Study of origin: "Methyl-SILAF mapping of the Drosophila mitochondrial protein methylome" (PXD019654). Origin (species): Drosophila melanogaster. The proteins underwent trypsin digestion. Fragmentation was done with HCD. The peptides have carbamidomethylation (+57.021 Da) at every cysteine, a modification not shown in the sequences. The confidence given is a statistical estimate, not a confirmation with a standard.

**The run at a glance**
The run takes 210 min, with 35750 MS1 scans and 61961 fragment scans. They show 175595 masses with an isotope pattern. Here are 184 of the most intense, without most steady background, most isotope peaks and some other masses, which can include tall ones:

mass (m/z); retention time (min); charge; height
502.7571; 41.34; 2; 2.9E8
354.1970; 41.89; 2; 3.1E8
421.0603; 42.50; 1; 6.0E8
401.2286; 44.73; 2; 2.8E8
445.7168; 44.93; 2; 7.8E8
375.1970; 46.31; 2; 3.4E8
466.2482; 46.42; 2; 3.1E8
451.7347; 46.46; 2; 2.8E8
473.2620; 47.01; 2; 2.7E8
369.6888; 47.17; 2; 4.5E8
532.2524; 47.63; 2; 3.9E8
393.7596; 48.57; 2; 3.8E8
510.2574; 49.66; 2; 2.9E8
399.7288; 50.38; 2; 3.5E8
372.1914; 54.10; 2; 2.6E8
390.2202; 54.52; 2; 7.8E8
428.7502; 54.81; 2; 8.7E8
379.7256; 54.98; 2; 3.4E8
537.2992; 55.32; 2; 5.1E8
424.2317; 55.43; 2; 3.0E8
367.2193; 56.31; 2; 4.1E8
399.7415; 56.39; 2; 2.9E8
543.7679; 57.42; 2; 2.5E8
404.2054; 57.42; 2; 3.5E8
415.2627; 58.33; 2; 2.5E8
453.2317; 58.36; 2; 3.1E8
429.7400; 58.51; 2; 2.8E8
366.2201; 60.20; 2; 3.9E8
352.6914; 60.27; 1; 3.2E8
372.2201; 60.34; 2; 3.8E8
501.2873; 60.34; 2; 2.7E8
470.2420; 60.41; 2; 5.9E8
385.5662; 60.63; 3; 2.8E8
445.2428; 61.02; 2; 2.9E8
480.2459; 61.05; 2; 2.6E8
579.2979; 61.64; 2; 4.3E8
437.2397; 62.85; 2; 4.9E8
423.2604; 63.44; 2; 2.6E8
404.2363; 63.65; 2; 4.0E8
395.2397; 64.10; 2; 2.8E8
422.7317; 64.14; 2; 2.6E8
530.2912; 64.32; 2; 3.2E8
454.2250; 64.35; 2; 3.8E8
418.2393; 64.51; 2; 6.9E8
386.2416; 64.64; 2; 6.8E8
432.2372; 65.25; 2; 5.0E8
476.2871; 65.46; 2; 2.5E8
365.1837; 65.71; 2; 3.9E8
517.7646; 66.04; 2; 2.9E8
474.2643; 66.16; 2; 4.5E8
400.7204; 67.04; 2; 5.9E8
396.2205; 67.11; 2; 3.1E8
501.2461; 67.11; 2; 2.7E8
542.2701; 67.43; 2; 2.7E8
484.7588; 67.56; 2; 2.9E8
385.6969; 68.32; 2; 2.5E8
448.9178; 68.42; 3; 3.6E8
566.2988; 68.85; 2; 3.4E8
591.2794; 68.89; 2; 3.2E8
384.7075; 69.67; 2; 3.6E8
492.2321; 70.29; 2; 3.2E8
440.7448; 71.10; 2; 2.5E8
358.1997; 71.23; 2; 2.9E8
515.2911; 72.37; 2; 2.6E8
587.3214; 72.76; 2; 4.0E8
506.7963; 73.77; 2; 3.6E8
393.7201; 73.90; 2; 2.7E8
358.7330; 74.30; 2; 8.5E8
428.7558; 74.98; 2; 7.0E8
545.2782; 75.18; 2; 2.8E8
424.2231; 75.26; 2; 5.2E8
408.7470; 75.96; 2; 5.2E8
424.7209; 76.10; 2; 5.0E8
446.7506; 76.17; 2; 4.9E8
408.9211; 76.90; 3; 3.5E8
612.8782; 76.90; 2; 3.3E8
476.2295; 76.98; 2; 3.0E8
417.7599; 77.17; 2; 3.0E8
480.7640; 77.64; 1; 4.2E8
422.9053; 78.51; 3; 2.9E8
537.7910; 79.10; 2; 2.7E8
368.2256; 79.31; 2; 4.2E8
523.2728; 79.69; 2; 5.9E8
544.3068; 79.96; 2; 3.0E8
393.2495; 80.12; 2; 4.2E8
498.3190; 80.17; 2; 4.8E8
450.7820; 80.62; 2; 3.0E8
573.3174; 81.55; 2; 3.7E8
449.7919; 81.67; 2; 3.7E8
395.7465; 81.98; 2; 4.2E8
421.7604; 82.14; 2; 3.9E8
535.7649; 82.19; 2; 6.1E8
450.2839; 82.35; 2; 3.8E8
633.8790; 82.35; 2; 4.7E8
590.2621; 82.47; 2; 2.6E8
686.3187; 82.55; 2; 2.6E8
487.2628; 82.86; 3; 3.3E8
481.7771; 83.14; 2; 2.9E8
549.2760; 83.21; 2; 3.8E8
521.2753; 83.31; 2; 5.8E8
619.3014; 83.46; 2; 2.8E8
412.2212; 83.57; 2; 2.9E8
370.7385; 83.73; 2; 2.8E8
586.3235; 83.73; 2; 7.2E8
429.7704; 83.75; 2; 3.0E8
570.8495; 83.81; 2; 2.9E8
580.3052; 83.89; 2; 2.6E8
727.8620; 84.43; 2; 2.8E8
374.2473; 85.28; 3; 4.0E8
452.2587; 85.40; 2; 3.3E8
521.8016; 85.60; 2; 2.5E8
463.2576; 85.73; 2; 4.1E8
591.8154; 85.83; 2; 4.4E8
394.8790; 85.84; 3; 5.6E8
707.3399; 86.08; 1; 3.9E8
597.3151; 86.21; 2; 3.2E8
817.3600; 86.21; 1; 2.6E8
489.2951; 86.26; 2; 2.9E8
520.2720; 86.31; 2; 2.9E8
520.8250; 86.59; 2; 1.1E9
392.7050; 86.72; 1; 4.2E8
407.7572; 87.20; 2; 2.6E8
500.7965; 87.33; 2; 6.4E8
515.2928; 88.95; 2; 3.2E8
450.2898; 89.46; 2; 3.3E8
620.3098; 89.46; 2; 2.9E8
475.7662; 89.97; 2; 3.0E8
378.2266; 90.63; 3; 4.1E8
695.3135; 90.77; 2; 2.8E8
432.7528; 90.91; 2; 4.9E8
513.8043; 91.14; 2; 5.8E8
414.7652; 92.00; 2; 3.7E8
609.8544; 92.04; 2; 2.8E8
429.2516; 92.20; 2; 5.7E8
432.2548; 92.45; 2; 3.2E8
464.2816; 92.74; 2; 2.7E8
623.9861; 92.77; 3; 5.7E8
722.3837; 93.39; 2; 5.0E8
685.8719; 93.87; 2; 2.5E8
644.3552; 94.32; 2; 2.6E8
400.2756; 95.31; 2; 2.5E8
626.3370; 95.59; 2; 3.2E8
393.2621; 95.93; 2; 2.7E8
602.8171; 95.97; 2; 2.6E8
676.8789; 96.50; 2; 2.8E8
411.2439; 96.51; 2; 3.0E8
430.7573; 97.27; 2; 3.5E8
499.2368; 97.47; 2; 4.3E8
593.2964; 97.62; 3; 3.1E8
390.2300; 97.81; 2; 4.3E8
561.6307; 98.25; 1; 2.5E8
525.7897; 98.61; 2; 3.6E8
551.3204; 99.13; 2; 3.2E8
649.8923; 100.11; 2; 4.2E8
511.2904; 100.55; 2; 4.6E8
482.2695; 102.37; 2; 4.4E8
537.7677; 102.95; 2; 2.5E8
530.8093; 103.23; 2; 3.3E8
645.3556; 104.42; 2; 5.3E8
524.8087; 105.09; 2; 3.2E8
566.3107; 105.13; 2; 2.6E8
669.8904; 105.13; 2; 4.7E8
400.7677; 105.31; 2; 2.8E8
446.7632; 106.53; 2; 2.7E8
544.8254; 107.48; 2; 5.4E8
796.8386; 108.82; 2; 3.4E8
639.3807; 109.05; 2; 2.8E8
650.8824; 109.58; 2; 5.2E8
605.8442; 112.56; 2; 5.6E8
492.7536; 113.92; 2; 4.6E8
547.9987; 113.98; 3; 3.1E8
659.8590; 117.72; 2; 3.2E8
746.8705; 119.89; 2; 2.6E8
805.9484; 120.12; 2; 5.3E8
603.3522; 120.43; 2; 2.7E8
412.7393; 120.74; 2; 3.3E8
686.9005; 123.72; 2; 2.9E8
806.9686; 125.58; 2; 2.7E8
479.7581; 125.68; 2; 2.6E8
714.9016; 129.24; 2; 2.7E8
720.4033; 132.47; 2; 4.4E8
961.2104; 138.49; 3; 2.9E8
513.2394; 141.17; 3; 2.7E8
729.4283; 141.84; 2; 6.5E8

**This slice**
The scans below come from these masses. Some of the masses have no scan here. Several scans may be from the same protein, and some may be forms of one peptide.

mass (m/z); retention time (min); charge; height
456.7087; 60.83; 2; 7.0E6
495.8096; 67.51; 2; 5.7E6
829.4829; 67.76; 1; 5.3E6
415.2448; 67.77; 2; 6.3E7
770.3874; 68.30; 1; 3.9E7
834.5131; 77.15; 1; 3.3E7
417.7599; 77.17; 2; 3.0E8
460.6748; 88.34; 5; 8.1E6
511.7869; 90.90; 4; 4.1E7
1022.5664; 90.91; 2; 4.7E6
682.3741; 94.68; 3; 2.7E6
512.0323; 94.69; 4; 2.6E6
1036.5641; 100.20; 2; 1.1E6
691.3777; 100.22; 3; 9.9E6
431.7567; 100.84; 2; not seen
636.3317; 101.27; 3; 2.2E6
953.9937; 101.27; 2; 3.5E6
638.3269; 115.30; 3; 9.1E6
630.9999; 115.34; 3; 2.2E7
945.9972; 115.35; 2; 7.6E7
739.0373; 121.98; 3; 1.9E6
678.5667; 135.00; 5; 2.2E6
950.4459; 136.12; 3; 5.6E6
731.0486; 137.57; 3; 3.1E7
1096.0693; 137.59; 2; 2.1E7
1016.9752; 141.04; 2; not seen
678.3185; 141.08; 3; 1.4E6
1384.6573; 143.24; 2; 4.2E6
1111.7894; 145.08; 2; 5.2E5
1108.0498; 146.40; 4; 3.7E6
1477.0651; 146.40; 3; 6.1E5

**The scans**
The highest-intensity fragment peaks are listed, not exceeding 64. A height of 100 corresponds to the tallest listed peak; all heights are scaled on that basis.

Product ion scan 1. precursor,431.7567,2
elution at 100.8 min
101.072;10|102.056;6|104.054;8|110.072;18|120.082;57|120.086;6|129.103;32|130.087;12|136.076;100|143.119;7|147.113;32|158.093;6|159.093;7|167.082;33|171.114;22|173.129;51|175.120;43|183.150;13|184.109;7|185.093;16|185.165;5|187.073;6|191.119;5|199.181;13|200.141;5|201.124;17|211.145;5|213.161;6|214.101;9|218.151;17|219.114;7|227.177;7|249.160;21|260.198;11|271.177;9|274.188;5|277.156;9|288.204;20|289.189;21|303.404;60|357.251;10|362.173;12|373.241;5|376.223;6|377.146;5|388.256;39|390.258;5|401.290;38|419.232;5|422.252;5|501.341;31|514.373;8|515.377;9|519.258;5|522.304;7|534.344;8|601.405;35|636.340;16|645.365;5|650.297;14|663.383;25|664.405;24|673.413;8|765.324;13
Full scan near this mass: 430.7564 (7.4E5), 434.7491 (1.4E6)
Hits:
  [Formyl]-GIYIVAAK (probable)
What each peak is:
| m/z | ion |
|---|---|
| 129.103 | y1-H2O |
| 130.087 | y1-NH3 |
| 136.076 | imm Y |
| 147.113 | y1 |
| 171.114 | a2 |
| 200.141 | y2-H2O |
| 201.124 | y2-NH3 |
| 218.151 | y2 |
| 271.177 | y3-H2O |
| 289.189 | y3 |
| 362.173 | b3 |
| 376.223 | internal YIV |
| 388.256 | y4 |
| 501.341 | y5 |
| 645.365 | b6 |
| 664.405 | y6 |

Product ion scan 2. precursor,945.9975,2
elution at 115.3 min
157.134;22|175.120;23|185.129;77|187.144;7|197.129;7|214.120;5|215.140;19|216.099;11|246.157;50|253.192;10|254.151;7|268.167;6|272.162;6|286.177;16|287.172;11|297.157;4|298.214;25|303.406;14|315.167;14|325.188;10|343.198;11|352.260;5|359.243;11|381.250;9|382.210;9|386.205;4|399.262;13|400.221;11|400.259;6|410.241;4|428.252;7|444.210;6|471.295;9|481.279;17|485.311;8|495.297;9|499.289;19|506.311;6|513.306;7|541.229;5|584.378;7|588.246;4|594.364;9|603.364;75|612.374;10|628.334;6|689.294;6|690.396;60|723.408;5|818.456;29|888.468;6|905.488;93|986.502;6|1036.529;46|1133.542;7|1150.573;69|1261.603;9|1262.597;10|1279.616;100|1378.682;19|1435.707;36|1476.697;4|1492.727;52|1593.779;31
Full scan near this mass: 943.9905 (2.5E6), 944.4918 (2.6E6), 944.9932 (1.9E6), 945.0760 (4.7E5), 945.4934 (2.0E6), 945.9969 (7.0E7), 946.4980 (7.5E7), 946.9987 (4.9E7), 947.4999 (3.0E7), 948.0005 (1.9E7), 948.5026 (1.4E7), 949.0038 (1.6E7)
Hits:
  IALTGGVENMSQSPFIAR (secure)
What each peak is:
| m/z | ion |
|---|---|
| 157.134 | a2 |
| 175.120 | y1 |
| 185.129 | b2 |
| 187.144 | internal LT-CO |
| 197.129 | internal LT-H2O |
| 214.120 | internal GGV |
| 215.140 | internal LT |
| 216.099 | internal SQ |
| 246.157 | y2 |
| 254.151 | internal LTG-H2O |
| 268.167 | internal ALT-H2O |
| 272.162 | internal LTG |
| 286.177 | internal ALT |
| 298.214 | b3 |
| 315.167 | internal TGGV |
| 343.198 | internal ALTG |
| 359.243 | y3 |
| 381.250 | b4-H2O |
| 399.262 | b4 |
| 485.311 | a6 |
| 495.297 | b6-H2O |
| 506.311 | y4 |
| 513.306 | b6 |
| 584.378 | a7 |
| 594.364 | b7-H2O |
| 603.364 | y5 |
| 612.374 | b7 |
| 690.396 | y6 |
| 723.408 | b8-H2O |
| 818.456 | y7 |
| 888.468 | y8-NH3 |
| 905.488 | y8 |
| 986.502 | b10 |
| 1036.529 | y9 |
| 1133.542 | y10-NH3 |
| 1150.573 | y10 |
| 1261.603 | y11-H2O |
| 1262.597 | y11-NH3 |
| 1279.616 | y11 |
| 1378.682 | y12 |
| 1435.707 | y13 |
| 1492.727 | y14 |
| 1593.779 | y15 |

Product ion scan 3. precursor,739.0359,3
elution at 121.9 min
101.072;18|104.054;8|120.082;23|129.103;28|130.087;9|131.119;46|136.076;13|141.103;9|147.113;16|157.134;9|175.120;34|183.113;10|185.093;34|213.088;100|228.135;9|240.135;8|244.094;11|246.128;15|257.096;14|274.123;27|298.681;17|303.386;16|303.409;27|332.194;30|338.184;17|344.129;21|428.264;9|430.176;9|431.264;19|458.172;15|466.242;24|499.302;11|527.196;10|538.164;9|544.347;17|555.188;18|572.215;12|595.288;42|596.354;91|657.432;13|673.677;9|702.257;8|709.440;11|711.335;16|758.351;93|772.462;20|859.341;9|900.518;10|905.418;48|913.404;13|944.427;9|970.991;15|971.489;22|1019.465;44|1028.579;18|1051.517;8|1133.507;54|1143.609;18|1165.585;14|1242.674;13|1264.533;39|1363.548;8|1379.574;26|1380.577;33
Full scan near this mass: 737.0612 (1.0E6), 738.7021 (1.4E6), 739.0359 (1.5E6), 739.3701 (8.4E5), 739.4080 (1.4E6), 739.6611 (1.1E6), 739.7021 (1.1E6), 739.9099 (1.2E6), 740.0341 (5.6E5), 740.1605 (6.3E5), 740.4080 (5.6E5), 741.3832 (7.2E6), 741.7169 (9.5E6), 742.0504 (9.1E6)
Hits: unknown

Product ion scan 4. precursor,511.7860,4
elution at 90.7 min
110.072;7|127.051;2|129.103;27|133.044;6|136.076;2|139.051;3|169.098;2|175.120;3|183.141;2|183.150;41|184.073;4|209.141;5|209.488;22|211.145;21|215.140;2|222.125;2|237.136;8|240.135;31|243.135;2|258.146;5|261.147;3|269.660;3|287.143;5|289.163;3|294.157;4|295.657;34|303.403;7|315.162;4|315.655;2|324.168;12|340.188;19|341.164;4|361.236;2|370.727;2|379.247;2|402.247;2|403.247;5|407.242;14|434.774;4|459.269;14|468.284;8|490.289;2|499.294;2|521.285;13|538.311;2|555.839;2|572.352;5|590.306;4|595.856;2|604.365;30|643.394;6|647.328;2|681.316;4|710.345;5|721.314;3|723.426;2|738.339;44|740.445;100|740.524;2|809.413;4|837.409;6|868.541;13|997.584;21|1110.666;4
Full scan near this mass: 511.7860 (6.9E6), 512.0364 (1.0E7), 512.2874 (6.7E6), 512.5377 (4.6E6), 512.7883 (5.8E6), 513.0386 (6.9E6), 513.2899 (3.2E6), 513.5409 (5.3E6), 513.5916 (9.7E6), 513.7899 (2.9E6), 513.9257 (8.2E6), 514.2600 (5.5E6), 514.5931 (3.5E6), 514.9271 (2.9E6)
Hits:
  HVGLNCGVPIEKPALGINR (secure)
What each peak is:
| m/z | ion |
|---|---|
| 110.072 | imm H |
| 133.044 | imm C(cam) |
| 169.098 | internal PA |
| 175.120 | y1 |
| 183.150 | internal PI-CO |
| 209.141 | a2 |
| 211.145 | internal PI |
| 215.140 | internal IE-CO |
| 237.136 | b2 |
| 240.135 | internal EK-H2O |
| 243.135 | internal IE |
| 258.146 | internal EK |
| 261.147 | b5++ |
| 289.163 | y2 |
| 294.157 | b3 |
| 340.188 | internal PIE |
| 341.164 | b6++ |
| 370.727 | y7++ |
| 379.247 | a4 |
| 402.247 | y3 |
| 403.247 | y11+++ |
| 407.242 | b4 |
| 434.774 | y8++ |
| 459.269 | y4 |
| 468.284 | internal PIEK |
| 490.289 | y9-H2O++ |
| 499.294 | y9++ |
| 521.285 | b5 |
| 555.839 | y10++ |
| 572.352 | y5 |
| 595.856 | y11-NH3++ |
| 604.365 | y11++ |
| 643.394 | y6 |
| 681.316 | b6 |
| 710.345 | a7 |
| 721.314 | b7-NH3 |
| 738.339 | b7 |
| 740.445 | y7 |
| 809.413 | a8 |
| 837.409 | b8 |
| 868.541 | y8 |
| 997.584 | y9 |
| 1110.666 | y10 |

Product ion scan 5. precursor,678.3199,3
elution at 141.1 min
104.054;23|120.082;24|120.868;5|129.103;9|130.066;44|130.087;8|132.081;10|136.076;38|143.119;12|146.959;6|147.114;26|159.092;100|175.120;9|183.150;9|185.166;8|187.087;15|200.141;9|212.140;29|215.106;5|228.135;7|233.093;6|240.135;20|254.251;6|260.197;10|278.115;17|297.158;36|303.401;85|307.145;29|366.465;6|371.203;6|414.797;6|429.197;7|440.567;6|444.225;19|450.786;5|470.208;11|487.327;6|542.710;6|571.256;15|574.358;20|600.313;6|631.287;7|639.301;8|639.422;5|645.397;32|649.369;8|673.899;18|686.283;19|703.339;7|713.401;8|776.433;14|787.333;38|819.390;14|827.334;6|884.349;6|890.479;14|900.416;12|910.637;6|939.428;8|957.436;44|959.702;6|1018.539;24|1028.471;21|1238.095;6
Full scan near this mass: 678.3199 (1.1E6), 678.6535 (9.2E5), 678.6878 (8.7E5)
Hits:
  YNLEDALWAGLTDTYCK (secure)
What each peak is:
| m/z | ion |
|---|---|
| 129.103 | y1-H2O |
| 130.087 | y1-NH3 |
| 136.076 | imm Y |
| 147.114 | y1 |
| 159.092 | imm W |
| 278.115 | b2 |
| 307.145 | y2 |
| 429.197 | internal LEDA |
| 470.208 | y3 |
| 571.256 | y4 |
| 686.283 | y5 |
| 787.333 | y6 |
| 819.390 | b7 |
| 900.416 | y7 |
| 939.428 | y8-H2O |
| 957.436 | y8 |
| 1028.471 | y9 |

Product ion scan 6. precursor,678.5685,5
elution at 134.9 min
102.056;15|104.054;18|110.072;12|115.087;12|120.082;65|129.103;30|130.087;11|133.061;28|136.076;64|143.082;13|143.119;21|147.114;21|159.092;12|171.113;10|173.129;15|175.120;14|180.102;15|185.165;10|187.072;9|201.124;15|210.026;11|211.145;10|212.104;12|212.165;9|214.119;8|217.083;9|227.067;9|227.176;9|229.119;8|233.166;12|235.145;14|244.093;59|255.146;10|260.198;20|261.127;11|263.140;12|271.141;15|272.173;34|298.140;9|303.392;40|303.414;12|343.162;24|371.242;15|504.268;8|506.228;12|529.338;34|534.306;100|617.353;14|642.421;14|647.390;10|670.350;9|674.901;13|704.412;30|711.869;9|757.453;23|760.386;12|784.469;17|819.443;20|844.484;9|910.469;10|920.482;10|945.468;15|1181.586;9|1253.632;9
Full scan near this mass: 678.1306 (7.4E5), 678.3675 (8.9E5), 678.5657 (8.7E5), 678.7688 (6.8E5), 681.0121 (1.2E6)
Hits:
  AALDAAGLKGEQVDTVIVGNVIASSSTDGIYVPR via the M+2 peak (probable)
What each peak is:
| m/z | ion |
|---|---|
| 102.056 | imm E |
| 115.087 | a2 |
| 136.076 | imm Y |
| 143.082 | b2 |
| 175.120 | y1 |
| 255.146 | y2-NH3 |
| 271.141 | internal VGN |
| 272.173 | y2 |
| 343.162 | internal QVD |
| 371.242 | y3 |
| 504.268 | y9++ |
| 534.306 | y4 |
| 647.390 | y5 |
| 670.350 | b14++ |
| 704.412 | y6 |
| 711.869 | b15-H2O++ |
| 819.443 | y7 |
| 920.482 | y8 |
| 1181.586 | y11 |

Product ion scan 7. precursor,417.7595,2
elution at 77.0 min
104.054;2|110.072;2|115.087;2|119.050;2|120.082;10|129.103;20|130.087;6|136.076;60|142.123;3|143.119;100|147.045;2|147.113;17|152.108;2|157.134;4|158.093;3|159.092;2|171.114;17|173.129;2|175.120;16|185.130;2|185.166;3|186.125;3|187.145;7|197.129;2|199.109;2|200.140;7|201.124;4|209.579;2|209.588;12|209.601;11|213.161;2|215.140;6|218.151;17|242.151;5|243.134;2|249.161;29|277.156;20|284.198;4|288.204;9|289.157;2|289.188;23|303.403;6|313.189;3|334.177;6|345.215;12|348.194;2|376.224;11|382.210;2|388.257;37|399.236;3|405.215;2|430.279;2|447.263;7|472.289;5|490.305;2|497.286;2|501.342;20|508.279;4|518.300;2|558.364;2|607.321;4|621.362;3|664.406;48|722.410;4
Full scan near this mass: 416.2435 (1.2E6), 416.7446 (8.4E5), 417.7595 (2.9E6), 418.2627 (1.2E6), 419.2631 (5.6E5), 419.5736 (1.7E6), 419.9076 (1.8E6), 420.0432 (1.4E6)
Against scan 1, the neutral mass is about 27.99 Da lighter. The peaks in common include scan 1's y1, y2, y3, y4, y5 and y6. Shifted by that mass: scan 1's b3 to 334.177.
Hits:
  GIYIVAAK (secure)
What each peak is:
| m/z | ion |
|---|---|
| 129.103 | y1-H2O |
| 130.087 | y1-NH3 |
| 136.076 | imm Y |
| 143.119 | a2 |
| 147.113 | y1 |
| 171.114 | b2 |
| 185.166 | internal IV-CO |
| 200.140 | y2-H2O |
| 201.124 | y2-NH3 |
| 213.161 | internal IV |
| 218.151 | y2 |
| 242.151 | internal VAA |
| 249.161 | internal IY-CO |
| 277.156 | internal IY |
| 284.198 | internal IVA |
| 289.188 | y3 |
| 334.177 | b3 |
| 376.224 | internal YIV |
| 388.257 | y4 |
| 447.263 | b4 |
| 501.342 | y5 |
| 664.406 | y6 |

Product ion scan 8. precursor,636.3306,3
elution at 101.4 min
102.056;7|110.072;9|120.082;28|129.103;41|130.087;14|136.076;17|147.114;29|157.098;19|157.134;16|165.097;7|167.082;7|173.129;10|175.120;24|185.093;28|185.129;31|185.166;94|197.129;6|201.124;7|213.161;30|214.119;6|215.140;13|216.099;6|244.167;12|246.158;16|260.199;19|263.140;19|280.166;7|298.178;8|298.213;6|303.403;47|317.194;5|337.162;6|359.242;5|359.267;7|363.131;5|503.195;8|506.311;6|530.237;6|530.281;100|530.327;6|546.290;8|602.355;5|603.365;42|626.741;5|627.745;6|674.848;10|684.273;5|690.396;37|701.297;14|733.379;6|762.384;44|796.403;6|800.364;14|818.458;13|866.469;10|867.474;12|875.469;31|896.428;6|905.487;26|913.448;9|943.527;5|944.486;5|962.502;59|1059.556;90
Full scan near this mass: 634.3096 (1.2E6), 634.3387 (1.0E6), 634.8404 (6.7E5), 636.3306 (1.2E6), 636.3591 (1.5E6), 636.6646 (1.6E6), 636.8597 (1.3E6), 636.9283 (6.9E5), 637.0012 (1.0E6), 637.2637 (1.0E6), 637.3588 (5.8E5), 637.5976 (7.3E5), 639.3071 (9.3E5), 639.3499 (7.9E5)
Against scan 2, this peptide measures about 15.99 Da heavier. Shared peaks include that scan's y1, y2, y3, y4, y5, y6, y7 and y8.
Hits:
  IALTGGVENM[Oxidation]SQSPFIAR (secure)
What each peak is:
| m/z | ion |
|---|---|
| 102.056 | imm E |
| 120.082 | imm F |
| 157.134 | a2 |
| 175.120 | y1 |
| 185.129 | b2 |
| 214.119 | internal GGV |
| 216.099 | internal TGG |
| 246.158 | y2 |
| 298.213 | b3 |
| 359.242 | y3 |
| 506.311 | y4 |
| 603.365 | y5 |
| 690.396 | y6 |
| 818.458 | y7 |
| 905.487 | y8 |

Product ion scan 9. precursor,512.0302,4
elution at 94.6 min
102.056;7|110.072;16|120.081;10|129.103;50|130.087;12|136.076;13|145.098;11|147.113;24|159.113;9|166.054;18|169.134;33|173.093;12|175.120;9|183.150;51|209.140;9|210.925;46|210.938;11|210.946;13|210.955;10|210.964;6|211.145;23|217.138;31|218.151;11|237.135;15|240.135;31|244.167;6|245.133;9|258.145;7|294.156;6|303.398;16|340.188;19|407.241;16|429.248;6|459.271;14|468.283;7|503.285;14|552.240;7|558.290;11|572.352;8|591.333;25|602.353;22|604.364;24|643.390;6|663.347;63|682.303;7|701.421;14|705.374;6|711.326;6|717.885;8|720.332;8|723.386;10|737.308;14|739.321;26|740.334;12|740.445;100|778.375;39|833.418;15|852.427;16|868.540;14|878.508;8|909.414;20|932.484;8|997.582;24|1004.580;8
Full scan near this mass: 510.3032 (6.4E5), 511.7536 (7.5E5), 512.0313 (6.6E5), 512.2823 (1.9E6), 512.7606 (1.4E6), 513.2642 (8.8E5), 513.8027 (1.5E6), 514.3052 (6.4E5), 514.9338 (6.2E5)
Against scan 4, the neutral mass is about 0.98 Da heavier. Recurring here: scan 4's y1, y4, y5, y6, y7, y8, y9 and y11++. Shifted by that mass: scan 4's b6 to 682.303, b7 to 739.321.
Hits:
  HVGLN[Deamidated]CGVPIEKPALGINR (secure)
What each peak is:
| m/z | ion |
|---|---|
| 102.056 | imm E |
| 110.072 | imm H |
| 175.120 | y1 |
| 209.140 | a2 |
| 237.135 | b2 |
| 294.156 | b3 |
| 340.188 | internal PIE |
| 407.241 | b4 |
| 459.271 | y4 |
| 468.283 | internal PIEK |
| 572.352 | y5 |
| 604.364 | y11++ |
| 643.390 | y6 |
| 682.303 | b6 |
| 711.326 | a7 |
| 739.321 | b7 |
| 740.445 | y7 |
| 868.540 | y8 |
| 997.582 | y9 |

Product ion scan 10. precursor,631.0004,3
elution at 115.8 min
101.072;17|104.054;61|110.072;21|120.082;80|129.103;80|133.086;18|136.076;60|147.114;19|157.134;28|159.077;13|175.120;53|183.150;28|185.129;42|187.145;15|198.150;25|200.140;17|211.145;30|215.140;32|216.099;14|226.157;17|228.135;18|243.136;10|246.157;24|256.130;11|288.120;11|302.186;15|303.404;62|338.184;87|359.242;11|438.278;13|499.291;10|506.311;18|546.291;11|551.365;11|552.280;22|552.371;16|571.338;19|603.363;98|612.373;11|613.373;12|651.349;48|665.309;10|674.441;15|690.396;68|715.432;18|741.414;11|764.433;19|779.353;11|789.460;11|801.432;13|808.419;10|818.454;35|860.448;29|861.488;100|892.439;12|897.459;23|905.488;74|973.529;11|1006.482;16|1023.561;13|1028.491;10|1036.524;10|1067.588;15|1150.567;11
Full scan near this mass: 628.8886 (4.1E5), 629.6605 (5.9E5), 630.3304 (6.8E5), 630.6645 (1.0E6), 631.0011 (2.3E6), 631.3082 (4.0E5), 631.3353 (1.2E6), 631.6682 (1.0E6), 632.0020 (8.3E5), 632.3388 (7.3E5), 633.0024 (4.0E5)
Same neutral mass as scan 2, in a different charge state and at about the same time. The peaks in common include that scan's y3, y4, y5, y6, y7, y8, y9 and y10.
Hits:
  IALTGGVENMSQSPFIAR (secure)
What each peak is:
| m/z | ion |
|---|---|
| 101.072 | imm Q |
| 104.054 | imm M |
| 120.082 | imm F |
| 157.134 | a2 |
| 175.120 | y1 |
| 185.129 | b2 |
| 216.099 | internal TGG |
| 246.157 | y2 |
| 302.186 | y5++ |
| 359.242 | y3 |
| 506.311 | y4 |
| 603.363 | y5 |
| 612.373 | b7 |
| 690.396 | y6 |
| 741.414 | b8 |
| 801.432 | y7-NH3 |
| 818.454 | y7 |
| 905.488 | y8 |
| 1036.524 | y9 |
| 1150.567 | y10 |

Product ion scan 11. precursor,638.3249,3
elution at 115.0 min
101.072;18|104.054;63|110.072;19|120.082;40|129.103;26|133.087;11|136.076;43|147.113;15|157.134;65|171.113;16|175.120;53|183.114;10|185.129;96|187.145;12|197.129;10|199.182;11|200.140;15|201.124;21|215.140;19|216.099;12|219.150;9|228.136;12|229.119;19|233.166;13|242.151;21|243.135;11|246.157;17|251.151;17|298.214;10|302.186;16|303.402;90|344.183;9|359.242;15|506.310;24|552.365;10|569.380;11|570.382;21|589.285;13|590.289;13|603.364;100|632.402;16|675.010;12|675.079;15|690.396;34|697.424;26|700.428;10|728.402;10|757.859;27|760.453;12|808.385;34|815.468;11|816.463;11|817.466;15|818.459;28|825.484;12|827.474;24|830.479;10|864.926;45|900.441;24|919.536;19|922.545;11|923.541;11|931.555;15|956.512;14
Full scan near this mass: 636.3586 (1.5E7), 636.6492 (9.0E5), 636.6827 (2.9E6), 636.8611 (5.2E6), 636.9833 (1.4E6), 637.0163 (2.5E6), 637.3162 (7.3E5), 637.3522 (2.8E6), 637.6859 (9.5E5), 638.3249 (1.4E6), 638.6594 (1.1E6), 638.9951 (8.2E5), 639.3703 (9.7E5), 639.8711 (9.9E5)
Relative to scan 2, this peptide measures about 21.97 Da heavier. The peaks in common include scan 2's b3, y1, y2, y3, y4, y5, y6 and y7.
Hits:
  IALTGGVENMSQSPFIAR plus a sodium ion in place of a proton (+21.982 Da), site not determined (probable)
What each peak is:
| m/z | ion |
|---|---|
| 101.072 | imm Q |
| 104.054 | imm M |
| 120.082 | imm F |
| 157.134 | a2 |
| 175.120 | y1 |
| 185.129 | b2 |
| 187.145 | internal LT-CO |
| 197.129 | internal LT-H2O |
| 215.140 | internal LT |
| 216.099 | internal SQ |
| 246.157 | y2 |
| 298.214 | b3 |
| 302.186 | y5++ |
| 359.242 | y3 |
| 506.310 | y4 |
| 603.364 | y5 |
| 690.396 | y6 |
| 757.859 | y14++ |
| 808.385 | y15++ |
| 818.459 | y7 |
| 864.926 | y16++ |
| 900.441 | y17++ |

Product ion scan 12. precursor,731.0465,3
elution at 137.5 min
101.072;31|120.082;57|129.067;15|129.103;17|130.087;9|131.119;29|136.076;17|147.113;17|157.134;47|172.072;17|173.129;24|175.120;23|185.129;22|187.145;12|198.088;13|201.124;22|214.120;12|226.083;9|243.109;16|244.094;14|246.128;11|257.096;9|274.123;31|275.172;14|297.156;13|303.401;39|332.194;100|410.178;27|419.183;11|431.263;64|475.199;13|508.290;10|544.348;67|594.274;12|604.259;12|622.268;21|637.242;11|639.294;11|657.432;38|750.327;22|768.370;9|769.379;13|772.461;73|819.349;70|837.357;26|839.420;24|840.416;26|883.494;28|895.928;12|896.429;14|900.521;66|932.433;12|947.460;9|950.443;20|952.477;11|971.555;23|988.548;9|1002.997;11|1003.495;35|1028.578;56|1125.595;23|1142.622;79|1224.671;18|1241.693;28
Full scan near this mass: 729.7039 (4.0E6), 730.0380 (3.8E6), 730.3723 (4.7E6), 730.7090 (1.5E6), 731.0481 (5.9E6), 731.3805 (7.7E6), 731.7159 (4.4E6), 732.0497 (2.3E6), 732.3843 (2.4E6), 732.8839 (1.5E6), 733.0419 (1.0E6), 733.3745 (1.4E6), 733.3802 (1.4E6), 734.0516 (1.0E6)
Hits:
  LCGSGFQSIVNGAQDILVGGAK (secure)
What each peak is:
| m/z | ion |
|---|---|
| 101.072 | imm Q |
| 120.082 | imm F |
| 129.067 | internal GA |
| 129.103 | y1-H2O |
| 130.087 | y1-NH3 |
| 147.113 | y1 |
| 172.072 | internal NG |
| 201.124 | y2-NH3 |
| 214.120 | internal VN |
| 243.109 | internal NGA |
| 244.094 | internal QD |
| 246.128 | a2 |
| 274.123 | b2 |
| 275.172 | y3 |
| 332.194 | y4 |
| 431.263 | y5 |
| 475.199 | b5 |
| 544.348 | y6 |
| 594.274 | a6 |
| 604.259 | b6-H2O |
| 622.268 | b6 |
| 657.432 | y7 |
| 750.327 | b7 |
| 772.461 | y8 |
| 819.349 | b8-H2O |
| 837.357 | b8 |
| 883.494 | y9-NH3 |
| 900.521 | y9 |
| 932.433 | b9-H2O |
| 950.443 | b9 |
| 971.555 | y10 |
| 1028.578 | y11 |
| 1125.595 | y12-NH3 |
| 1142.622 | y12 |
| 1224.671 | y13-NH3 |
| 1241.693 | y13 |

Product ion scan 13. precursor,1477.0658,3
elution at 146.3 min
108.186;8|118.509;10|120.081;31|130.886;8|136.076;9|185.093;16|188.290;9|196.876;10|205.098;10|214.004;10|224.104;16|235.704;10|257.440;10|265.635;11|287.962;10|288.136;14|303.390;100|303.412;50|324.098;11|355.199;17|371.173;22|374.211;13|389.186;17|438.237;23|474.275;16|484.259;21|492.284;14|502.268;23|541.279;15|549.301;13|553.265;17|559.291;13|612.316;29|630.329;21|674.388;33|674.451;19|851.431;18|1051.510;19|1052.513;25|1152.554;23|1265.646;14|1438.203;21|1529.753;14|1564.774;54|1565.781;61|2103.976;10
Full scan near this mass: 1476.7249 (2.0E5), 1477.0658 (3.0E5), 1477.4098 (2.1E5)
Hits:
  FGTTLGASYNLEDALWAGLTDTYCKLPMALTAENLADQYK via the M+3 peak (uncertain)
What each peak is:
| m/z | ion |
|---|---|
| 120.081 | imm F |
| 136.076 | imm Y |
| 205.098 | b2 |
| 288.136 | b3-H2O |
| 389.186 | b4-H2O |
| 438.237 | y3 |
| 502.268 | b5-H2O |
| 553.265 | y4 |
| 559.291 | b6-H2O |
| 630.329 | b7-H2O |
| 851.431 | y7 |
| 1051.510 | y9 |
| 1052.513 | y9 isotope |
| 1152.554 | y10 |
| 1265.646 | y11 |
| 1564.774 | y14 |
| 1565.781 | y14 isotope |

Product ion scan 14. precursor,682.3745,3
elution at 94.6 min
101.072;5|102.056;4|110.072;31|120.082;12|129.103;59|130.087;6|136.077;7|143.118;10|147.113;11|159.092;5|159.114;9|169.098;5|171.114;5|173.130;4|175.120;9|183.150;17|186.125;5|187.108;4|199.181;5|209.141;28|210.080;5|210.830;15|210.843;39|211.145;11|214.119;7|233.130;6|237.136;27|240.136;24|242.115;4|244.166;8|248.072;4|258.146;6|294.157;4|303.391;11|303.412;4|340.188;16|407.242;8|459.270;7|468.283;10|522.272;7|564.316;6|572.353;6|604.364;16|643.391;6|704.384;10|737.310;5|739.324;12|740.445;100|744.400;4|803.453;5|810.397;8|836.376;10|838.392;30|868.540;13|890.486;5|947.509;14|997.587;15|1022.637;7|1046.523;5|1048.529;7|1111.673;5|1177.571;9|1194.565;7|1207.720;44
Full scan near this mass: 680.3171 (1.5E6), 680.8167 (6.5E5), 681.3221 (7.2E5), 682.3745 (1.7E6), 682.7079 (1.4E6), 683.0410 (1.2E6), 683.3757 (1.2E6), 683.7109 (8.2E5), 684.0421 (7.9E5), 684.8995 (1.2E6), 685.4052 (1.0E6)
Same neutral mass as scan 9, at another charge and at about the same time. The peaks in common include scan 9's y1, y4, y5, y6, y7, y8, y9 and y11++.
Hits:
  HVGLN[Deamidated]CGVPIEKPALGINR (secure)
What each peak is:
| m/z | ion |
|---|---|
| 102.056 | imm E |
| 110.072 | imm H |
| 143.118 | internal GL-CO |
| 169.098 | internal PA |
| 171.114 | internal GL |
| 175.120 | y1 |
| 183.150 | internal PI-CO |
| 209.141 | a2 |
| 211.145 | internal PI |
| 237.136 | b2 |
| 240.136 | internal EK-H2O |
| 258.146 | internal EK |
| 294.157 | b3 |
| 340.188 | internal PIE |
| 407.242 | b4 |
| 459.270 | y4 |
| 468.283 | internal PIEK |
| 522.272 | b5 |
| 572.353 | y5 |
| 604.364 | y11++ |
| 643.391 | y6 |
| 739.324 | b7 |
| 740.445 | y7 |
| 810.397 | a8 |
| 838.392 | b8 |
| 868.540 | y8 |
| 997.587 | y9 |
| 1048.529 | b10 |
| 1177.571 | b11 |
| 1207.720 | y11 |

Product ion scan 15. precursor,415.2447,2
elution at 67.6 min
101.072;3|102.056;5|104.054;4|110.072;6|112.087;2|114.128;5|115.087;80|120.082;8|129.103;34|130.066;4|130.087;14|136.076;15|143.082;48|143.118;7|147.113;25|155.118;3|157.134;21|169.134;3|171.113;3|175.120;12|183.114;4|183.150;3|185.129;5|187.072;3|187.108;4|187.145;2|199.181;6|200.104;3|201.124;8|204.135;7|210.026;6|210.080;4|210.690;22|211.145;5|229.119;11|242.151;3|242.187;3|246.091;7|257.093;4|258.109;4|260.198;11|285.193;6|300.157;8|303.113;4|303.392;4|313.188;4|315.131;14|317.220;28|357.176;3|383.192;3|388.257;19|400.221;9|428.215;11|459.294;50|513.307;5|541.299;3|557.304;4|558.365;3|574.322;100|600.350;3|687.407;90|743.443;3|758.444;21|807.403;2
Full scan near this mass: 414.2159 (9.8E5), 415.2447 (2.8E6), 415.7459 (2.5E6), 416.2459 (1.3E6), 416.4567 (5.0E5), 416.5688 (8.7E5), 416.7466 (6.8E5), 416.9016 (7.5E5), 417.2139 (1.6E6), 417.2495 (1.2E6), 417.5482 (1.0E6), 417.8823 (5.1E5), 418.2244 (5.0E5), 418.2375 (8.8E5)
Hits:
  AALDAAGLK (secure)
What each peak is:
| m/z | ion |
|---|---|
| 115.087 | a2 |
| 129.103 | y1-H2O |
| 130.087 | y1-NH3 |
| 143.082 | b2 |
| 143.118 | internal GL-CO |
| 147.113 | y1 |
| 157.134 | internal AL-CO |
| 171.113 | internal GL |
| 185.129 | internal AL |
| 187.072 | internal DA |
| 200.104 | internal AAG |
| 201.124 | internal LD-CO |
| 229.119 | internal LD |
| 242.151 | internal AGL |
| 242.187 | y2-H2O |
| 258.109 | internal DAA |
| 260.198 | y2 |
| 300.157 | internal ALD |
| 313.188 | internal AAGL |
| 315.131 | internal DAAG |
| 317.220 | y3 |
| 388.257 | y4 |
| 459.294 | y5 |
| 574.322 | y6 |
| 687.407 | y7 |
| 758.444 | y8 |

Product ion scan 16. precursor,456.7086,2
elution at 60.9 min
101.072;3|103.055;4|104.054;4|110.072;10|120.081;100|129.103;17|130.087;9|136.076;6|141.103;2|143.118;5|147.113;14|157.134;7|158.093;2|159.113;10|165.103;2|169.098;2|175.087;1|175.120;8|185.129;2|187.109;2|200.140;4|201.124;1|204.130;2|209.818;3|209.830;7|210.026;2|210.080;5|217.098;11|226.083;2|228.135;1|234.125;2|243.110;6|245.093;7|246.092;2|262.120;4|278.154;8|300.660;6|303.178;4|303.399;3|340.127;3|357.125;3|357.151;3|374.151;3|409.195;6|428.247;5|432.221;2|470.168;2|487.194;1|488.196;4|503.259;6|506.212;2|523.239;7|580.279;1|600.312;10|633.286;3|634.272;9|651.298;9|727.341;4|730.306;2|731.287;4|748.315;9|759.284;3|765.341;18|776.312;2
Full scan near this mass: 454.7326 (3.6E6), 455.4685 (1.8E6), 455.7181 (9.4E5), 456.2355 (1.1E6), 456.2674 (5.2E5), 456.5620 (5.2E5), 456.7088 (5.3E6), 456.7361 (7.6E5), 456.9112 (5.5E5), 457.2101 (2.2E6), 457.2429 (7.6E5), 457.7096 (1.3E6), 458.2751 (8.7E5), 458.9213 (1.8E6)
Hits:
  FNQNMMK (secure)
What each peak is:
| m/z | ion |
|---|---|
| 101.072 | imm Q |
| 104.054 | imm M |
| 120.081 | imm F |
| 129.103 | y1-H2O |
| 130.087 | y1-NH3 |
| 147.113 | y1 |
| 234.125 | a2 |
| 243.110 | internal NQ |
| 245.093 | b2-NH3 |
| 246.092 | internal NM |
| 262.120 | b2 |
| 278.154 | y2 |
| 357.151 | internal NQN |
| 374.151 | internal QNM |
| 409.195 | y3 |
| 487.194 | b4-NH3 |
| 488.196 | internal NQNM |
| 506.212 | y4-NH3 |
| 523.239 | y4 |
| 634.272 | y5-NH3 |
| 651.298 | y5 |
| 748.315 | y6-NH3 |
| 765.341 | y6 |

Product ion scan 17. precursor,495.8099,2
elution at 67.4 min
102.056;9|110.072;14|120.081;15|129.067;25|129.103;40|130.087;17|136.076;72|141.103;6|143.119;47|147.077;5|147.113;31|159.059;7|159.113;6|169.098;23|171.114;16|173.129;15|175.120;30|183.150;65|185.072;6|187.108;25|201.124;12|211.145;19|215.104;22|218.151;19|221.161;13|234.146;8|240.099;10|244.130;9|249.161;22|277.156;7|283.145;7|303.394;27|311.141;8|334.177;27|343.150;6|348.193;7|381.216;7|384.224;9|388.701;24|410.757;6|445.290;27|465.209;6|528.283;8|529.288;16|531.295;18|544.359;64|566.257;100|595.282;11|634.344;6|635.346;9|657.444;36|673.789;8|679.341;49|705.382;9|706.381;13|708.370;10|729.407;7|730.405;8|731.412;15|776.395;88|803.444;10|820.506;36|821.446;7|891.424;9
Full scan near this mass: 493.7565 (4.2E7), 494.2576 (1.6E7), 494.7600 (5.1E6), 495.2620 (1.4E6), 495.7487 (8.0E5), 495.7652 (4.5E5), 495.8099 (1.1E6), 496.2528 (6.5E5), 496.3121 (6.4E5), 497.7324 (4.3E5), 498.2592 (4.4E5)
Against scan 7, the neutral mass is about 156.10 Da heavier. Shared peaks include that scan's b2 and b3. Moved by the same mass: scan 7's y3 to 445.290 (y4 here), y4 to 544.359 (y5 here), y5 to 657.444 (y6 here), y6 to 820.506 (y7 here).
Hits:
  GIYIVAAKR (secure)
What each peak is:
| m/z | ion |
|---|---|
| 136.076 | imm Y |
| 143.119 | a2 |
| 171.114 | b2 |
| 175.120 | y1 |
| 334.177 | b3 |
| 410.757 | y7++ |
| 445.290 | y4 |
| 544.359 | y5 |
| 657.444 | y6 |
| 820.506 | y7 |

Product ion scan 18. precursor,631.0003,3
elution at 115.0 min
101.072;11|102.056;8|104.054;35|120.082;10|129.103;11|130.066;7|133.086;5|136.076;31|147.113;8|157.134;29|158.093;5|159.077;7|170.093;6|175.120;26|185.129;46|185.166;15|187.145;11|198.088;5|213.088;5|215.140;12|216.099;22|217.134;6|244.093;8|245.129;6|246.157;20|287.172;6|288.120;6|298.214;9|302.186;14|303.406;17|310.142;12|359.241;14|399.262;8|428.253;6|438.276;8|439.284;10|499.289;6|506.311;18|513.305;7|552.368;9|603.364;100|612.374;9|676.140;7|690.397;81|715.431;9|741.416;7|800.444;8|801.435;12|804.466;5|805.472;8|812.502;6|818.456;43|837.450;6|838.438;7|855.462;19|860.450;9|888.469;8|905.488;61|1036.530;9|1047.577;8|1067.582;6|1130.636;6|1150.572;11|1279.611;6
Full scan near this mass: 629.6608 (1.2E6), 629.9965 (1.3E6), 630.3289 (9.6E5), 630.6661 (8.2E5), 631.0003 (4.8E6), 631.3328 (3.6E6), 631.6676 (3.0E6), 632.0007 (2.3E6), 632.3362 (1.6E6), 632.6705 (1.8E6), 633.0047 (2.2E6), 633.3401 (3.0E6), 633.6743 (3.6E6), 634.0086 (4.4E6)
The same precursor as scan 10. The peaks in common include scan 10's y4, y5, y5++, y6, y7, y8, y9 and y10.
Hits:
  IALTGGVENMSQSPFIAR (secure)
What each peak is:
| m/z | ion |
|---|---|
| 101.072 | imm Q |
| 102.056 | imm E |
| 104.054 | imm M |
| 120.082 | imm F |
| 157.134 | a2 |
| 158.093 | y1-NH3 |
| 159.077 | internal TG |
| 175.120 | y1 |
| 185.129 | b2 |
| 187.145 | internal LT-CO |
| 198.088 | internal SQ-H2O |
| 215.140 | internal LT |
| 216.099 | internal SQ |
| 217.134 | internal PF-CO |
| 244.093 | internal EN |
| 245.129 | internal PF |
| 246.157 | y2 |
| 298.214 | b3 |
| 302.186 | y5++ |
| 359.241 | y3 |
| 399.262 | b4 |
| 438.276 | b5-H2O |
| 506.311 | y4 |
| 513.305 | b6 |
| 603.364 | y5 |
| 612.374 | b7 |
| 690.397 | y6 |
| 741.416 | b8 |
| 800.444 | y7-H2O |
| 801.435 | y7-NH3 |
| 818.456 | y7 |
| 837.450 | b9-H2O |
| 838.438 | b9-NH3 |
| 855.462 | b9 |
| 888.469 | y8-NH3 |
| 905.488 | y8 |
| 1036.530 | y9 |
| 1150.572 | y10 |
| 1279.611 | y11 |

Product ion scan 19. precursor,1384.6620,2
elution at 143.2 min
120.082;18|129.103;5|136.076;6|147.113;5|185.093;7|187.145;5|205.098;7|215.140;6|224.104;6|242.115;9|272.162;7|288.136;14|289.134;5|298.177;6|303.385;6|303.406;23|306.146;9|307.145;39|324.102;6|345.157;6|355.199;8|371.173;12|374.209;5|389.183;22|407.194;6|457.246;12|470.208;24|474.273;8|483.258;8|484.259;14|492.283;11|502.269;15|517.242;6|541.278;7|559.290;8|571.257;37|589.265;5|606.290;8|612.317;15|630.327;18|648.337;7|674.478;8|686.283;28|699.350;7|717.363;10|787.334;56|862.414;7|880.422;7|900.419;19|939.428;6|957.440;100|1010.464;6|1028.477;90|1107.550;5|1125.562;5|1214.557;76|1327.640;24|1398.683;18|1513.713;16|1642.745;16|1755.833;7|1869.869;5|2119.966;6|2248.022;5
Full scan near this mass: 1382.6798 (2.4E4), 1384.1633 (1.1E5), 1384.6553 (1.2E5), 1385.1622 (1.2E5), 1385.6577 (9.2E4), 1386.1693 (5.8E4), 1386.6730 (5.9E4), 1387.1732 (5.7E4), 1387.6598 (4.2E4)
Hits:
  FGTTLGASYNLEDALWAGLTDTYCK via the M+1 peak (secure)
What each peak is:
| m/z | ion |
|---|---|
| 120.082 | imm F |
| 129.103 | y1-H2O |
| 136.076 | imm Y |
| 147.113 | y1 |
| 187.145 | internal TL-CO |
| 205.098 | b2 |
| 215.140 | internal TL |
| 272.162 | internal TLG |
| 288.136 | b3-H2O |
| 289.134 | y2-H2O |
| 306.146 | b3 |
| 307.145 | y2 |
| 324.102 | internal YC |
| 389.183 | b4-H2O |
| 407.194 | b4 |
| 470.208 | y3 |
| 502.269 | b5-H2O |
| 559.290 | b6-H2O |
| 571.257 | y4 |
| 630.327 | b7-H2O |
| 648.337 | b7 |
| 686.283 | y5 |
| 717.363 | b8-H2O |
| 787.334 | y6 |
| 880.422 | b9-H2O |
| 900.419 | y7 |
| 939.428 | y8-H2O |
| 957.440 | y8 |
| 1010.464 | y9-H2O |
| 1028.477 | y9 |
| 1107.550 | b11-H2O |
| 1125.562 | b11 |
| 1214.557 | y10 |
| 1327.640 | y11 |
| 1398.683 | y12 |
| 1513.713 | y13 |
| 1642.745 | y14 |
| 1755.833 | y15 |
| 1869.869 | y16 |
| 2119.966 | y18 |
| 2248.022 | y20 |

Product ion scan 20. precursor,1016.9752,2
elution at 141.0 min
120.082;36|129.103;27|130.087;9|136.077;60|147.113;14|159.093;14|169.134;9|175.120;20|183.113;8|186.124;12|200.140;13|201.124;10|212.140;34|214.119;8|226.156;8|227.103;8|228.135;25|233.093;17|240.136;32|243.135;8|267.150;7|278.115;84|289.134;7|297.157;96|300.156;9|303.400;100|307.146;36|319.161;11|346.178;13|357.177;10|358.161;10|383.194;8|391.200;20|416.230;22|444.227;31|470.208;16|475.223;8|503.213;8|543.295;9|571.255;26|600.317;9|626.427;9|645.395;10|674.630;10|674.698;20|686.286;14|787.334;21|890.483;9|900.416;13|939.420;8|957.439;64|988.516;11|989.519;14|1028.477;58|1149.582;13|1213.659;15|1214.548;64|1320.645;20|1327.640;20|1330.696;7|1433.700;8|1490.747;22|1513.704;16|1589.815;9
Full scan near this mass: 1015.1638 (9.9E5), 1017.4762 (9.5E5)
The same neutral mass as scan 5, in a different charge state and at about the same time. Shared peaks include scan 5's y2, y3, y4, y5, y6, y7, y8 and y9.
Hits:
  YNLEDALWAGLTDTYCK (secure)
What each peak is:
| m/z | ion |
|---|---|
| 129.103 | y1-H2O |
| 130.087 | y1-NH3 |
| 136.077 | imm Y |
| 147.113 | y1 |
| 159.093 | imm W |
| 200.140 | internal NL-CO |
| 228.135 | internal NL |
| 243.135 | internal LE |
| 278.115 | b2 |
| 289.134 | y2-H2O |
| 300.156 | internal DAL |
| 307.146 | y2 |
| 357.177 | internal NLE |
| 358.161 | internal LED |
| 391.200 | b3 |
| 470.208 | y3 |
| 503.213 | b4-NH3 |
| 571.255 | y4 |
| 686.286 | y5 |
| 787.334 | y6 |
| 900.416 | y7 |
| 939.420 | y8-H2O |
| 957.439 | y8 |
| 1028.477 | y9 |
| 1214.548 | y10 |
| 1327.640 | y11 |
| 1513.704 | y13 |

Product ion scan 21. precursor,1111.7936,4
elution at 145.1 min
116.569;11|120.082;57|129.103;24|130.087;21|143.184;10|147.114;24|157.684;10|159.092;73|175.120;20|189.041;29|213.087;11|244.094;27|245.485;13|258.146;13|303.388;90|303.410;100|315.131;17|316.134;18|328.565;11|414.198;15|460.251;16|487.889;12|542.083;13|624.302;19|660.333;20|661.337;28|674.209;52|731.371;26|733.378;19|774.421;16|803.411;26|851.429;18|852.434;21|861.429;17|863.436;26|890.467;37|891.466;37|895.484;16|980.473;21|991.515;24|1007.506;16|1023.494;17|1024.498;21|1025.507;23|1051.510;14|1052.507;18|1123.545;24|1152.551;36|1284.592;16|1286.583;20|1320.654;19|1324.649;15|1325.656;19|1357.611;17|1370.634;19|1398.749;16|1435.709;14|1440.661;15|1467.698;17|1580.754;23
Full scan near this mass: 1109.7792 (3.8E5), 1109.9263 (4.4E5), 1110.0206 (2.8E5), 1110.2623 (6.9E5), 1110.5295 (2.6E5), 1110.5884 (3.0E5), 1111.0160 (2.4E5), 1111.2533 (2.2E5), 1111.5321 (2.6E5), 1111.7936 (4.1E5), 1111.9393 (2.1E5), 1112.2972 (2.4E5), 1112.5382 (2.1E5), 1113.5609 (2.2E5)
Hits:
  FGTTLGASYNLEDALWAGLTDTYCKLPM[Oxidation]ALTAENLADQYK via the M+2 peak (probable)
What each peak is:
| m/z | ion |
|---|---|
| 120.082 | imm F |
| 129.103 | y1-H2O |
| 130.087 | y1-NH3 |
| 147.114 | y1 |
| 159.092 | imm W |
| 315.131 | internal AEN |
| 316.134 | internal PM[Oxidation]A |
| 414.198 | internal NLAD |
| 624.302 | y5 |
| 660.333 | y12-NH3++ |
| 661.337 | y17+++ |
| 851.429 | y7 |
| 852.434 | y7 isotope |
| 980.473 | y8 |
| 1051.510 | y9 |
| 1052.507 | y9 isotope |
| 1123.545 | y19++ |
| 1152.551 | y10 |
| 1440.661 | b14 |
| 1580.754 | y14 |

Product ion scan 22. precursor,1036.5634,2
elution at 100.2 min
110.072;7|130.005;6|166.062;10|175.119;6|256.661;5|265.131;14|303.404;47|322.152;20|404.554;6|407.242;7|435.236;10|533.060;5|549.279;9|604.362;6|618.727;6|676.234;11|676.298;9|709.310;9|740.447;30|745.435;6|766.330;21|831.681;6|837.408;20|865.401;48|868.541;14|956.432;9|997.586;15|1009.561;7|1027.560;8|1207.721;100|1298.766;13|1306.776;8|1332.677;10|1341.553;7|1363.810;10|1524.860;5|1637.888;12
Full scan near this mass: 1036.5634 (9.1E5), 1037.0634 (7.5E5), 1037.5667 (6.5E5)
Relative to scan 4, this peptide measures about 28.00 Da heavier. Shared peaks include scan 4's y1, y7, y8, y9 and y11++. Shifted by that mass: scan 4's b2 to 265.131, b3 to 322.152, b4 to 435.236, b5 to 549.279, b6 to 709.310.
Hits:
  [Formyl]-HVGLNCGVPIEKPALGINR (probable)
What each peak is:
| m/z | ion |
|---|---|
| 110.072 | imm H |
| 166.062 | b1 |
| 175.119 | y1 |
| 265.131 | b2 |
| 322.152 | b3 |
| 407.242 | a4 |
| 435.236 | b4 |
| 549.279 | b5 |
| 604.362 | y11++ |
| 709.310 | b6 |
| 740.447 | y7 |
| 766.330 | b7 |
| 837.408 | a8 |
| 865.401 | b8 |
| 868.541 | y8 |
| 997.586 | y9 |
| 1027.560 | precursor-H2O++ |
| 1207.721 | y11 |
| 1306.776 | y12 |
| 1332.677 | b12 |
| 1363.810 | y13 |
| 1637.888 | y15 |

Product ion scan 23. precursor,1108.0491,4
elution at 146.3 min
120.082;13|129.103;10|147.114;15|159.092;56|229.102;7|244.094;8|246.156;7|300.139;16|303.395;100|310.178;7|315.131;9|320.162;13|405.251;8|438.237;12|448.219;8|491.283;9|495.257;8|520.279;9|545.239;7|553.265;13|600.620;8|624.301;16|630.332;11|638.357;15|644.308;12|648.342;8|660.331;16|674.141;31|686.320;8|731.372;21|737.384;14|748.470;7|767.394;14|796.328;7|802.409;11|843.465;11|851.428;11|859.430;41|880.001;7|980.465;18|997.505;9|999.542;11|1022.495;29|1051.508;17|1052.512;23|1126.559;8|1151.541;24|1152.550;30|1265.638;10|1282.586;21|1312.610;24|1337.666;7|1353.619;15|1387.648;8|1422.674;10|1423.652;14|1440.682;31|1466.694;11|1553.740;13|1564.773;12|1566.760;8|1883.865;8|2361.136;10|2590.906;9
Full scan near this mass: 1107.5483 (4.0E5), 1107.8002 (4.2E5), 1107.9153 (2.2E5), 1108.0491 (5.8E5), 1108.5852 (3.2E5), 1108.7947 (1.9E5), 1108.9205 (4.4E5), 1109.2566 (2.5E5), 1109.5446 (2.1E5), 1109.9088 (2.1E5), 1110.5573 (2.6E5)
Hits:
  FGTTLGASYNLEDALWAGLTDTYCKLPMALTAENLADQYK via the M+3 peak (probable)
What each peak is:
| m/z | ion |
|---|---|
| 120.082 | imm F |
| 129.103 | y1-H2O |
| 147.114 | y1 |
| 159.092 | imm W |
| 300.139 | internal PMA |
| 310.178 | y2 |
| 315.131 | internal AEN |
| 438.237 | y3 |
| 520.279 | b5 |
| 553.265 | y4 |
| 624.301 | y5 |
| 630.332 | b7-H2O |
| 648.342 | b7 |
| 660.331 | y12-NH3++ |
| 737.384 | y6 |
| 851.428 | y7 |
| 980.465 | y8 |
| 1051.508 | y9 |
| 1052.512 | y9 isotope |
| 1152.550 | y10 |
| 1265.638 | y11 |
| 1422.674 | b14-H2O |
| 1423.652 | b14-NH3 |
| 1440.682 | b14 |
| 1553.740 | b15 |
| 1564.773 | y14 |

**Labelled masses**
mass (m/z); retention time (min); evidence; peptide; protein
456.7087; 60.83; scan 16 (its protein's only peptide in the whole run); FNQNMMK; Tim9b (rests on one peptide)
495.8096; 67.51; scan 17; GIYIVAAKR; Acaa
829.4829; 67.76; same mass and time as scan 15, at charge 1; AALDAAGLK; Acaa
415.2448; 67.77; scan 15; AALDAAGLK; Acaa
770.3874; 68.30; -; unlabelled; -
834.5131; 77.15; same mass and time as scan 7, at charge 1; GIYIVAAK; Acaa
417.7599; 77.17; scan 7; GIYIVAAK; Acaa
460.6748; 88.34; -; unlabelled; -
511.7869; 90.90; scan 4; HVGLNCGVPIEKPALGINR; Acaa
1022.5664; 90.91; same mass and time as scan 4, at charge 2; HVGLNCGVPIEKPALGINR; Acaa
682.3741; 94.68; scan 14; HVGLN[Deamidated]CGVPIEKPALGINR; Acaa
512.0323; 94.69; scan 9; HVGLN[Deamidated]CGVPIEKPALGINR; Acaa
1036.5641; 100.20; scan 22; [Formyl]-HVGLNCGVPIEKPALGINR; Acaa
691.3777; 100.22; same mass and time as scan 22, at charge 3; [Formyl]-HVGLNCGVPIEKPALGINR; Acaa
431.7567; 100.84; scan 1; [Formyl]-GIYIVAAK; Acaa
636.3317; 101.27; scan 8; IALTGGVENM[Oxidation]SQSPFIAR; Acaa
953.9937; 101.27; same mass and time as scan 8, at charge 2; IALTGGVENM[Oxidation]SQSPFIAR; Acaa
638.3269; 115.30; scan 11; IALTGGVENMSQSPFIAR + a sodium ion in place of a proton (+21.982 Da) (site open); Acaa
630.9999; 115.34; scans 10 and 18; IALTGGVENMSQSPFIAR; Acaa
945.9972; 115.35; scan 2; IALTGGVENMSQSPFIAR; Acaa
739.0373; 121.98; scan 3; unlabelled; -
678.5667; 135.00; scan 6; AALDAAGLKGEQVDTVIVGNVIASSSTDGIYVPR via the M+2 peak; Acaa
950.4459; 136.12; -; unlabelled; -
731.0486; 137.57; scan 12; LCGSGFQSIVNGAQDILVGGAK; Acaa
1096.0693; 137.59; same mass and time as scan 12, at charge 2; LCGSGFQSIVNGAQDILVGGAK; Acaa
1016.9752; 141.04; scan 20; YNLEDALWAGLTDTYCK; Acaa
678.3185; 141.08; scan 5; YNLEDALWAGLTDTYCK; Acaa
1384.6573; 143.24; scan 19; FGTTLGASYNLEDALWAGLTDTYCK via the M+1 peak; Acaa
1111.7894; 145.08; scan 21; FGTTLGASYNLEDALWAGLTDTYCKLPM[Oxidation]ALTAENLADQYK via the M+2 peak; Acaa
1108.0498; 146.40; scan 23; FGTTLGASYNLEDALWAGLTDTYCKLPMALTAENLADQYK via the M+3 peak; Acaa
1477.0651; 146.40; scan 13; FGTTLGASYNLEDALWAGLTDTYCKLPMALTAENLADQYK via the M+3 peak (uncertain); Acaa, if the peptide is right

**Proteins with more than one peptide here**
- Scans 1, 2, 4, 5, 6, 7, 8, 9, 10, 11, 12, 14, 15, 17, 18, 19, 20, 21, 22 and 23: 10 peptides of HL08109p (Acaa, Q9VL70). These scans cover residues 7-15, 40-132 and 136-175 of its 398 residues. Scan 13 may belong here too.